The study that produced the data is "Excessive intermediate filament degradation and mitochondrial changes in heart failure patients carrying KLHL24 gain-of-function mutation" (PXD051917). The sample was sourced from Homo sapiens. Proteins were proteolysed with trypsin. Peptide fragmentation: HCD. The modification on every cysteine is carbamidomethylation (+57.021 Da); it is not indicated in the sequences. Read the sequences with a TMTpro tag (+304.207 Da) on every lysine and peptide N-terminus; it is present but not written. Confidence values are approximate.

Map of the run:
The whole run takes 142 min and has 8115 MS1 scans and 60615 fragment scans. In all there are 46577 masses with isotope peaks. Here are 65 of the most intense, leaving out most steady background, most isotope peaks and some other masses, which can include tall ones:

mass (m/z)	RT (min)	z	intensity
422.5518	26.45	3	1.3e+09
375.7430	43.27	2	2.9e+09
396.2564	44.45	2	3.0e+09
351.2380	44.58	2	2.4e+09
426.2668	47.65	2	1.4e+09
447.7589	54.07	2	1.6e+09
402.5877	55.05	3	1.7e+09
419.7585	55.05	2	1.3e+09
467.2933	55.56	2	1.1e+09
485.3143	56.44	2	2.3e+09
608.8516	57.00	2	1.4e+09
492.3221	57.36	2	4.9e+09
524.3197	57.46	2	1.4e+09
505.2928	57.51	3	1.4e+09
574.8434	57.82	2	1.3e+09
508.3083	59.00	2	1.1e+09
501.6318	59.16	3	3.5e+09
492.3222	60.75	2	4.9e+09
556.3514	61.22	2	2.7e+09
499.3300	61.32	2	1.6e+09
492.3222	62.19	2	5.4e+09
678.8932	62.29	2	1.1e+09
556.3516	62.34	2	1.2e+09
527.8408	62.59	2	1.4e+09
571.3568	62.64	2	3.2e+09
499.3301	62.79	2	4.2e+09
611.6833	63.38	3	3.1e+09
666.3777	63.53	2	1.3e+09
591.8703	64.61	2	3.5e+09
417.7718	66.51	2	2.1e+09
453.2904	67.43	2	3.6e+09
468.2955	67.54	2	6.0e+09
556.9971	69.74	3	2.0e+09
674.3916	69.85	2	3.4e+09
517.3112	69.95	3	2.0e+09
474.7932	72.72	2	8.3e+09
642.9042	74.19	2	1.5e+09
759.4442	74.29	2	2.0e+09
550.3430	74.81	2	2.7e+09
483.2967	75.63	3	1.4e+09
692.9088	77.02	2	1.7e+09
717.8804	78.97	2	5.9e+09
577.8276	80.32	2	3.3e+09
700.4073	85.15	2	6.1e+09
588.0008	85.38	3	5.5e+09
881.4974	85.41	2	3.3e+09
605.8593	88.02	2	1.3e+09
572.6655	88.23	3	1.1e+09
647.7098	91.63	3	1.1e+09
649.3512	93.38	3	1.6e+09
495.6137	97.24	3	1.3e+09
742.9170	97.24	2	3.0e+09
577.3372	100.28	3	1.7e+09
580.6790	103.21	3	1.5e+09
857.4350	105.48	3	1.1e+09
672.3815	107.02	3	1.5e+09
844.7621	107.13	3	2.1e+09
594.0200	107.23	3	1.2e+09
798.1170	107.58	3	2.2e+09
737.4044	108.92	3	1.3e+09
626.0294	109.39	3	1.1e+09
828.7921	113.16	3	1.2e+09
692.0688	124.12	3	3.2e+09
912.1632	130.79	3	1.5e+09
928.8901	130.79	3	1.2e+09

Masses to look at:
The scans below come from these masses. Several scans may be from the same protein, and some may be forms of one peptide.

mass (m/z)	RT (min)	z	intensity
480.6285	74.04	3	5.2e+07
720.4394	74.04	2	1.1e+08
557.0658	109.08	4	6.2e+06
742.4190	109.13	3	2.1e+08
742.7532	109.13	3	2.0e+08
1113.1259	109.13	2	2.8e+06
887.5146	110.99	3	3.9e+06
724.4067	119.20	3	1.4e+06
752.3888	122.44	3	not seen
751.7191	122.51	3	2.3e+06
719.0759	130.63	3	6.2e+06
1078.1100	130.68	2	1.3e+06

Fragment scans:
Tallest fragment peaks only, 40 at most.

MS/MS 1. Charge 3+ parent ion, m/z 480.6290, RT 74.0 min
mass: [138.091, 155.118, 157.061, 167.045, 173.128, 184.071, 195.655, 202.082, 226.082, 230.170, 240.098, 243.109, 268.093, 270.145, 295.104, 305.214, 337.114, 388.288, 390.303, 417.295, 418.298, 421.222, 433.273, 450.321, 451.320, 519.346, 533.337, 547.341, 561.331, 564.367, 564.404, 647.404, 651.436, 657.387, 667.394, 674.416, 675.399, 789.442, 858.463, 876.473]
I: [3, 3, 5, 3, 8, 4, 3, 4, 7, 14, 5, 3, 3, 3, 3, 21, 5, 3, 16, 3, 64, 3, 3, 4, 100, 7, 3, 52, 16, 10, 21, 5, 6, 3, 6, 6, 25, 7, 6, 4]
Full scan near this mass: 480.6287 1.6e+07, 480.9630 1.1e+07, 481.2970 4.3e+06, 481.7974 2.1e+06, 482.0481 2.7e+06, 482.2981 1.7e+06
Assignment: LEQNSIK
Confidence: confident, 99%
Peak assignments: 451.320 = y1, 418.298 = b1, 547.341 = b2, 675.399 = b3, 564.404 = y2, 305.214 = intact tag, 390.303 = a1, 519.346 = a2, 789.442 = b4, 651.436 = y3, 858.463 = b5-H2O, 647.404 = a3, 202.082 = internal NS, 184.071 = internal NS-H2O, 876.473 = b5, 657.387 = b3-H2O, 243.109 = internal QN

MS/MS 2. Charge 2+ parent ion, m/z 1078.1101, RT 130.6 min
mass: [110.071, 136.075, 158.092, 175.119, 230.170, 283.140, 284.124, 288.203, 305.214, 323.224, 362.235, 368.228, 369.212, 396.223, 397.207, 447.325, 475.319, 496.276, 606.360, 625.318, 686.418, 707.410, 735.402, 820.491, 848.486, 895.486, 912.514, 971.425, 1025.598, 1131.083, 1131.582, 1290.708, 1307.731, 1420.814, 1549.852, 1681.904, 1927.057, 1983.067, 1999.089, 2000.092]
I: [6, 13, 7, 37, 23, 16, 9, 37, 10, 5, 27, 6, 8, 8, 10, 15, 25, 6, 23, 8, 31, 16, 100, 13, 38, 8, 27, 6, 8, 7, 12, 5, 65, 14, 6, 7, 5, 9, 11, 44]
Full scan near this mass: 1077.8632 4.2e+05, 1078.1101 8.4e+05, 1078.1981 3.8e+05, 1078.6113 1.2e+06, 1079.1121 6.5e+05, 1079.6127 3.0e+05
Assignment: GLMEIPANLPEGIVEIR
Confidence: confident, 99%
Peak assignments: 735.402 = b4, 1307.731 = y12, 848.486 = b5, 175.119 = y1, 288.203 = y2, 686.418 = y6, 912.514 = y8, 362.235 = b1, 475.319 = b2, 606.360 = b3, 707.410 = a4, 283.140 = internal PAN, 447.325 = a2, 1420.814 = y13, 820.491 = a5, 397.207 = internal LPEG, 305.214 = intact tag, 284.124 = internal PEG, 396.223 = internal IPAN, 625.318 = internal PEGIVE, 1025.598 = y9, 895.486 = y8-NH3, 158.092 = y1-NH3, 1549.852 = y14, 496.276 = internal PEGIV, 1290.708 = y12-NH3

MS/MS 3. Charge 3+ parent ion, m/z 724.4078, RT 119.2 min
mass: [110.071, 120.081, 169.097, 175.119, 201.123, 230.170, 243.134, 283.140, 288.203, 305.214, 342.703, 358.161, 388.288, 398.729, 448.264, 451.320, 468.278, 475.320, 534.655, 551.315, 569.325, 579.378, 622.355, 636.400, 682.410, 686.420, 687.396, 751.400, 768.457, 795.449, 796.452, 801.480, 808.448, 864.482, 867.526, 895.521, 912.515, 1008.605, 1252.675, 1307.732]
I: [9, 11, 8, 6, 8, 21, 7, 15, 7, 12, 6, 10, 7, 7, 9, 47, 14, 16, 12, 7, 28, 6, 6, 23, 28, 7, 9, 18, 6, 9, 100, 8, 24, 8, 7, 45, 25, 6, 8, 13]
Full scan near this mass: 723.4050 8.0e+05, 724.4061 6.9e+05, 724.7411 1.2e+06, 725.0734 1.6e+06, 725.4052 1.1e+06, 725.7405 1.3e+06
Compared with scan 2, this peptide measures about 16.00 Da heavier. Recurring here: scan 2's b2, y1, y2, y6, y8 and y12. Shifted by that mass: scan 2's b3 to 622.355, b4 to 751.400, b5 to 864.482.
Assignment: GLM[+15.9949]EIPANLPEGIVEIR
Confidence: confident, 99%
Peak assignments: 912.515 = y8, 751.400 = b4, 475.320 = b2, 1307.732 = y12, 305.214 = intact tag, 687.396 = b4-CH4SO, 864.482 = b5, 686.420 = y6, 288.203 = y2, 175.119 = y1, 622.355 = b3
Further peaks fit a co-eluting peptide: YTLNVLEDLGDGQK [z=3] - 451.320 = y1, 569.325 = b2, 579.378 = y2, 636.400 = y3, 682.410 = b3, 796.452 = b4, 808.448 = y5, 895.521 = b5, 1008.605 = b6, 1252.675 = b8

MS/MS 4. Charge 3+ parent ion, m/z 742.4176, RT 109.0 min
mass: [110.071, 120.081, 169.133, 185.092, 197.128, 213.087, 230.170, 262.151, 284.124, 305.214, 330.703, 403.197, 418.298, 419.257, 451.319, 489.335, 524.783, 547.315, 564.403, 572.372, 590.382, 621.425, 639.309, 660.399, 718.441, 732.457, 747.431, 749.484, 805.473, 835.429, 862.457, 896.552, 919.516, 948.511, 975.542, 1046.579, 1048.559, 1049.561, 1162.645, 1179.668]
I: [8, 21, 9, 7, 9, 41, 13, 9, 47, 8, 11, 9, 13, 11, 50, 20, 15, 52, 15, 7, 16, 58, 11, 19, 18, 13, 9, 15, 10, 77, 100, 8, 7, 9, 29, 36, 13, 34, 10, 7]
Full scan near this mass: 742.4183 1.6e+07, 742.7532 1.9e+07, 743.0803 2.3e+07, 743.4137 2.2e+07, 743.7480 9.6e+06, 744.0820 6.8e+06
Assignment: NQISDIAPDAFQGLK
Confidence: confident, 99%
Peak assignments: 862.457 = b5, 621.425 = y3, 547.315 = b2, 451.319 = y1, 284.124 = internal APD, 213.087 = internal PD, 1046.579 = b7, 975.542 = b6, 120.081 = immonium F, 660.399 = b3, 564.403 = y2, 749.484 = y4, 732.457 = y4-NH3, 419.257 = b1, 1162.645 = y8-NH3, 747.431 = b4, 305.214 = intact tag, 896.552 = y5, 1179.668 = y8, 185.092 = internal PD-CO

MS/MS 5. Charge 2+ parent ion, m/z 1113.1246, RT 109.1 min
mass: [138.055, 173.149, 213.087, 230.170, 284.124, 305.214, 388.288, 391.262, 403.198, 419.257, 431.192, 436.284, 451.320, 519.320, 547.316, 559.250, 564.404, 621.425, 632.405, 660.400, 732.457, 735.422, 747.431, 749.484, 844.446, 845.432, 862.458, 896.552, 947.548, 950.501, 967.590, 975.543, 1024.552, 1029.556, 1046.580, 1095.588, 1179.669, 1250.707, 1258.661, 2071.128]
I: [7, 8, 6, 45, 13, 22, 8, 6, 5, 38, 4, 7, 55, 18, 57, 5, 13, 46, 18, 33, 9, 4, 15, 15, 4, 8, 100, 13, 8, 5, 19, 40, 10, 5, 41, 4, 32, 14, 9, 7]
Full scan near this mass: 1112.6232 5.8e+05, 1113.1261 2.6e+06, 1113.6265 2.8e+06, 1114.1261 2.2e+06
The same neutral mass as scan 4, at another charge and at about the same time. Shared peaks include that scan's b6, b7, y1, y2, y3, y4, y5 and y8.
Assignment: NQISDIAPDAFQGLK
Confidence: confident, 99%
Peak assignments: 862.458 = b5, 547.316 = b2, 451.320 = y1, 621.425 = y3, 1046.580 = b7, 975.543 = b6, 419.257 = b1, 660.400 = b3, 1179.669 = y8, 305.214 = intact tag, 967.590 = y6, 519.320 = a2, 632.405 = a3, 747.431 = b4, 749.484 = y4, 1250.707 = y9, 564.404 = y2, 284.124 = internal APD, 896.552 = y5, 732.457 = y4-NH3, 1258.661 = b9, 845.432 = b5-NH3, 947.548 = a6, 391.262 = a1, 213.087 = internal PD, 559.250 = internal PDAFQ, 1029.556 = b7-NH3, 844.446 = b5-H2O, 431.192 = internal PDAF

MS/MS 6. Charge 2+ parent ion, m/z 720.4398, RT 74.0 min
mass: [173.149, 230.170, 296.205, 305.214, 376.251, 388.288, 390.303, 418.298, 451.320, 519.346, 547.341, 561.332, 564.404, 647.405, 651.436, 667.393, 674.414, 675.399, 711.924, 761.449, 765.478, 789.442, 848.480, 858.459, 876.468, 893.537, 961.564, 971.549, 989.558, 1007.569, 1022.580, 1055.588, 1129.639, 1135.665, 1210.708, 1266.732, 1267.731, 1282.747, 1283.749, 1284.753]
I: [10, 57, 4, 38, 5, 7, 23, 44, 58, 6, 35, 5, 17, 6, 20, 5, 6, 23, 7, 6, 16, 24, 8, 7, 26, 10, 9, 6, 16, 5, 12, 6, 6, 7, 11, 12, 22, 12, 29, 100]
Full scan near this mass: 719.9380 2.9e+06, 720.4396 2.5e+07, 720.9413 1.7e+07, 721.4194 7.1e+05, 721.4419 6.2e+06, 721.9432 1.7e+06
Same neutral mass as scan 1, in a different charge state and at about the same time. Recurring here: scan 1's b1, b2, b3, b4, b5, y1, y2 and y3.
Assignment: LEQNSIK
Confidence: confident, 99%
Peak assignments: 451.320 = y1, 418.298 = b1, 305.214 = intact tag, 547.341 = b2, 876.468 = b5, 789.442 = b4, 390.303 = a1, 675.399 = b3, 651.436 = y3, 564.404 = y2, 765.478 = y4, 989.558 = b6, 1022.580 = y6, 893.537 = y5, 961.564 = a6, 848.480 = a5, 858.459 = b5-H2O, 711.924 = precursor-NH3(2+), 761.449 = a4, 971.549 = b6-H2O, 647.405 = a3, 519.346 = a2

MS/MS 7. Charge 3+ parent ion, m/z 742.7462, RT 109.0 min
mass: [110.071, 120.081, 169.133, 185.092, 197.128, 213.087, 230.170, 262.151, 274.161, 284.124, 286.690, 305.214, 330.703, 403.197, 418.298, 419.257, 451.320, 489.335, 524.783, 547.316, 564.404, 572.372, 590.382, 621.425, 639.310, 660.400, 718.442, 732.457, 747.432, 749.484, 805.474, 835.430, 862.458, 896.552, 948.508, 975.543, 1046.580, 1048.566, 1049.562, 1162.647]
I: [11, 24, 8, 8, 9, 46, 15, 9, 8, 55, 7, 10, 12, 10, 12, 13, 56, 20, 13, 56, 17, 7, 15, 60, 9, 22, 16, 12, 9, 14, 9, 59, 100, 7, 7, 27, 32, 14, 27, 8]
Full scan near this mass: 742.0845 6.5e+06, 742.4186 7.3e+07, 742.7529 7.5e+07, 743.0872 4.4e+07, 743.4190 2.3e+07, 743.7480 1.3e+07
Assignment: NQISDIAPDAFQGLK at M+1
Confidence: fairly confident, 85%
Peak assignments: 862.458 = b5, 621.425 = y3, 451.320 = y1, 547.316 = b2, 284.124 = internal APD, 213.087 = internal PD, 1046.580 = b7, 975.543 = b6, 120.081 = immonium F, 660.400 = b3, 564.404 = y2, 749.484 = y4, 419.257 = b1, 732.457 = y4-NH3, 305.214 = intact tag, 747.432 = b4, 1162.647 = y8-NH3, 185.092 = internal PD-CO, 896.552 = y5

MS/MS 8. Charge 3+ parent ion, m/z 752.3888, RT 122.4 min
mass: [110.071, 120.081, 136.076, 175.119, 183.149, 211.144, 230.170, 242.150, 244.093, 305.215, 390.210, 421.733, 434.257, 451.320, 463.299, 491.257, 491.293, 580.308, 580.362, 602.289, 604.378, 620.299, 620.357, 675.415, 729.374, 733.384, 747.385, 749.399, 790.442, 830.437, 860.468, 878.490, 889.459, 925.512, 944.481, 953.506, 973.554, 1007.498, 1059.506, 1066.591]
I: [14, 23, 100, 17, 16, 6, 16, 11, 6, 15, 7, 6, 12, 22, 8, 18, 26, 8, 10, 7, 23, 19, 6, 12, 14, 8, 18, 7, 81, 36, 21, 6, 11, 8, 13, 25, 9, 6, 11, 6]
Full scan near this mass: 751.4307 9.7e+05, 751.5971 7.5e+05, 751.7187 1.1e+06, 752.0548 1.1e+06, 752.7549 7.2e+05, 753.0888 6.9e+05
Assignment: WLADYLQDNPIETSGAR at M+2
Confidence: confident, 99%
Peak assignments: 136.076 = immonium Y, 790.442 = b4, 830.437 = y8, 491.293 = b1, 953.506 = b5, 604.378 = b2, 620.299 = y6, 491.257 = y5, 175.119 = y1, 183.149 = internal PI-CO, 305.215 = intact tag, 944.481 = y9, 675.415 = b3, 1059.506 = y10, 242.150 = internal LQ, 733.384 = y7, 463.299 = a1, 925.512 = a5, 390.210 = y4, 602.289 = y6-H2O, 244.093 = internal QD, 1066.591 = b6, 211.144 = internal PI

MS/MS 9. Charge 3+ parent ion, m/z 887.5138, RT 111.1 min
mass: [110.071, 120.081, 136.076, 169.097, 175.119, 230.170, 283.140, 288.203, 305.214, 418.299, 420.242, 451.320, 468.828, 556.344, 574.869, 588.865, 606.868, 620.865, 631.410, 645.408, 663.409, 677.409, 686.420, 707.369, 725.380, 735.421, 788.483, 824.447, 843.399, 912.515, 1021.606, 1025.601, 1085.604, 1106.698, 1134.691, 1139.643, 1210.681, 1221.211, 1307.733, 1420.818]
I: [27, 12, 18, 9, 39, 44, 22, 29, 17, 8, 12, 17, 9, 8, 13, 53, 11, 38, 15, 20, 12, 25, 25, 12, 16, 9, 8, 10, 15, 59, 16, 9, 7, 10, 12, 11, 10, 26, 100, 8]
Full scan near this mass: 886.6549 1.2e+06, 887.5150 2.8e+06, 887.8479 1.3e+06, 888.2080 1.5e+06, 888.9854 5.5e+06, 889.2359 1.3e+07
Compared with scan 3, the neutral mass is about 489.32 Da heavier. The peaks in common include scan 3's y1, y2, y6, y8 and y12.
Assignment: GKGLM[+15.9949]EIPANLPEGIVEIR
Confidence: confident, 99%
Peak assignments: 1307.733 = y12, 912.515 = y8, 175.119 = y1, 620.865 = b6(2+), 288.203 = y2, 677.409 = b7(2+), 686.420 = y6, 283.140 = internal PAN, 305.214 = intact tag, 1139.643 = y10, 1210.681 = y11, 1025.601 = y9, 169.097 = internal PA, 556.344 = b5(2+), 1420.818 = y13

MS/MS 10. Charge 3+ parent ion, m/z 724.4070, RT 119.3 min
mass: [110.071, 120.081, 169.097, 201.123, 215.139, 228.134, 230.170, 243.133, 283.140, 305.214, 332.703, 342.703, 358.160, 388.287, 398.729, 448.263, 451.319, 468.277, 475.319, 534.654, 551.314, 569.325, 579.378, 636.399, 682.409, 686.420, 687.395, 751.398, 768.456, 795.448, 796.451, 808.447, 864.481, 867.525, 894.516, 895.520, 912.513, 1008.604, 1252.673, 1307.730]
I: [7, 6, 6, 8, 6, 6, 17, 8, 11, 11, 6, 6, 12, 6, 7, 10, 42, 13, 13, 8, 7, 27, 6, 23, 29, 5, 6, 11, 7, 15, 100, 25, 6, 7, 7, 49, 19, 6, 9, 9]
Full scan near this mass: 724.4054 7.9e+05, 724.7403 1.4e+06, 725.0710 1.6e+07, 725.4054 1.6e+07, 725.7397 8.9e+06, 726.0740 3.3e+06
The same precursor as scan 3 and at about the same time. The peaks in common include scan 3's b2, b4, b5, y6, y8 and y12.
Assignment: GLM[+15.9949]EIPANLPEGIVEIR
Confidence: fairly confident, 90%
Peak assignments: 912.513 = y8, 475.319 = b2, 305.214 = intact tag, 751.398 = b4, 1307.730 = y12, 864.481 = b5, 687.395 = b4-CH4SO, 686.420 = y6
Further peaks fit a co-eluting peptide: YTLNVLEDLGDGQK [z=3] - 451.319 = y1, 569.325 = b2, 579.378 = y2, 636.399 = y3, 682.409 = b3, 796.451 = b4, 808.447 = y5, 895.520 = b5, 1008.604 = b6, 1252.673 = b8

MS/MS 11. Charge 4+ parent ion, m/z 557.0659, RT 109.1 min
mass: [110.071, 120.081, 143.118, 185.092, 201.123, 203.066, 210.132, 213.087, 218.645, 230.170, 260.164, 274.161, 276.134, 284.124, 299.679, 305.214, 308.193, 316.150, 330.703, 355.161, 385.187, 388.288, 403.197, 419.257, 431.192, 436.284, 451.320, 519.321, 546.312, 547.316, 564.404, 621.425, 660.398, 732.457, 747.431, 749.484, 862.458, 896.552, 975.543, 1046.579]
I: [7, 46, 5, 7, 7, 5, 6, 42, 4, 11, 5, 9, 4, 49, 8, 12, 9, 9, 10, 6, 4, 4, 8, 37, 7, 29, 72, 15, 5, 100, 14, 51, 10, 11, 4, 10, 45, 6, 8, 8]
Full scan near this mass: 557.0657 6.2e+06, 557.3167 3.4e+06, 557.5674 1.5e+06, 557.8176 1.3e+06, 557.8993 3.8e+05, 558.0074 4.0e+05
Same neutral mass as scan 5, in a different charge state and at about the same time. Recurring here: that scan's b5, b6, b7, y1, y2, y3, y4 and y5.
Assignment: NQISDIAPDAFQGLK
Confidence: confident, 99%
Peak assignments: 547.316 = b2, 451.320 = y1, 621.425 = y3, 284.124 = internal APD, 120.081 = immonium F, 862.458 = b5, 213.087 = internal PD, 419.257 = b1, 519.321 = a2, 564.404 = y2, 305.214 = intact tag, 732.457 = y4-NH3, 660.398 = b3, 749.484 = y4, 316.150 = internal ISD, 1046.579 = b7, 975.543 = b6, 431.192 = internal PDAF, 185.092 = internal PD-CO, 201.123 = internal IS, 355.161 = internal APDA, 896.552 = y5, 203.066 = internal SD, 747.431 = b4, 276.134 = internal FQ

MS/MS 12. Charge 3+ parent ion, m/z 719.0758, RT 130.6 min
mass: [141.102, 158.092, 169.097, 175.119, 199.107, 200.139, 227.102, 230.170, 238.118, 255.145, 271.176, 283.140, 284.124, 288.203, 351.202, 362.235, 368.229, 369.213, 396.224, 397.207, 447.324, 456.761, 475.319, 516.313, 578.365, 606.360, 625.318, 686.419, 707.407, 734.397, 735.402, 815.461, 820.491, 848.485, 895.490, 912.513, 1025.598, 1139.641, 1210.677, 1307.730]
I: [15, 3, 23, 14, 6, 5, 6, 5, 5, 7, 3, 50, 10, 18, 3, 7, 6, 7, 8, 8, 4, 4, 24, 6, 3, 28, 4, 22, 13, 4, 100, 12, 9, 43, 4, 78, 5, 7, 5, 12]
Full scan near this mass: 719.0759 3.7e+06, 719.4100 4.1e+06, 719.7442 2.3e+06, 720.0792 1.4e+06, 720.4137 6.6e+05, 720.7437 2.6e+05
The same neutral mass as scan 2, at another charge and at about the same time. The peaks in common include scan 2's b4, b5, y1, y2, y6, y8, y9 and y12.
Assignment: GLMEIPANLPEGIVEIR
Confidence: confident, 99%
Peak assignments: 735.402 = b4, 912.513 = y8, 283.140 = internal PAN, 848.485 = b5, 606.360 = b3, 475.319 = b2, 169.097 = internal PA, 686.419 = y6, 288.203 = y2, 141.102 = internal PA-CO, 175.119 = y1, 707.407 = a4, 815.461 = y7, 1307.730 = y12, 284.124 = internal PEG, 820.491 = a5, 396.224 = internal IPAN, 397.207 = internal LPEG, 362.235 = b1, 1139.641 = y10, 227.102 = internal PE, 199.107 = internal PE-CO, 516.313 = y4, 1025.598 = y9, 1210.677 = y11, 447.324 = a2, 456.761 = y8(2+), 625.318 = internal PEGIVE, 895.490 = y8-NH3, 578.365 = a3, 158.092 = y1-NH3, 271.176 = y2-NH3

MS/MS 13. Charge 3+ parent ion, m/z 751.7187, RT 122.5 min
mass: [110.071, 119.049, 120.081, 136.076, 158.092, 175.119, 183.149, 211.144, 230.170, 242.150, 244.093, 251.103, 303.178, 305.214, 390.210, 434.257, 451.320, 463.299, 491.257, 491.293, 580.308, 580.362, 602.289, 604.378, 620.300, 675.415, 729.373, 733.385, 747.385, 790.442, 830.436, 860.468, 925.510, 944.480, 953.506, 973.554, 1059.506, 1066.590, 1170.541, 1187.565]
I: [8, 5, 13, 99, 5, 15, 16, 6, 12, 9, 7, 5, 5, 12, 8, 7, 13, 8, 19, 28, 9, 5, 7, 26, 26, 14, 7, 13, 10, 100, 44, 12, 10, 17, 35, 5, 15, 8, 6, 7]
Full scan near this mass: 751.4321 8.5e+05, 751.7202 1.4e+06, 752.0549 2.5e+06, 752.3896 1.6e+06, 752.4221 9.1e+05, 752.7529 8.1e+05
Assignment: WLADYLQDNPIETSGAR
Confidence: confident, 99%
Peak assignments: 790.442 = b4, 136.076 = immonium Y, 830.436 = y8, 953.506 = b5, 491.293 = b1, 620.300 = y6, 604.378 = b2, 491.257 = y5, 944.480 = y9, 183.149 = internal PI-CO, 175.119 = y1, 1059.506 = y10, 675.415 = b3, 733.385 = y7, 305.214 = intact tag, 925.510 = a5, 242.150 = internal LQ, 390.210 = y4, 463.299 = a1, 1066.590 = b6, 1187.565 = y11, 602.289 = y6-H2O, 244.093 = internal QD, 211.144 = internal PI, 1170.541 = y11-NH3, 303.178 = y3, 158.092 = y1-NH3

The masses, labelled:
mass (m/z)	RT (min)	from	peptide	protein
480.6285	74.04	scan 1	LEQNSIK	SLIT3
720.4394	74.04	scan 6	LEQNSIK	SLIT3
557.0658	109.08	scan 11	NQISDIAPDAFQGLK	SLIT3
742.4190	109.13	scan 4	NQISDIAPDAFQGLK	SLIT3
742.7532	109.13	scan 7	NQISDIAPDAFQGLK at M+1	SLIT3
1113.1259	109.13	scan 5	NQISDIAPDAFQGLK	SLIT3
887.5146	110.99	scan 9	GKGLM[+15.9949]EIPANLPEGIVEIR	SLIT3
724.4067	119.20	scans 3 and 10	GLM[+15.9949]EIPANLPEGIVEIR	SLIT3
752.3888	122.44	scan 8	WLADYLQDNPIETSGAR at M+2	SLIT3
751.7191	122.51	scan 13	WLADYLQDNPIETSGAR	SLIT3
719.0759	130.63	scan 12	GLMEIPANLPEGIVEIR	SLIT3
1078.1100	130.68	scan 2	GLMEIPANLPEGIVEIR	SLIT3

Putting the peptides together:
- Scans 1, 2, 3, 4, 5, 6, 7, 8, 9, 10, 11, 12 and 13: 5 peptides of Slit homolog 3 protein (SLIT3, O75094). These scans cover residues 295-320, 341-355 and 447-463 of its 1523 residues.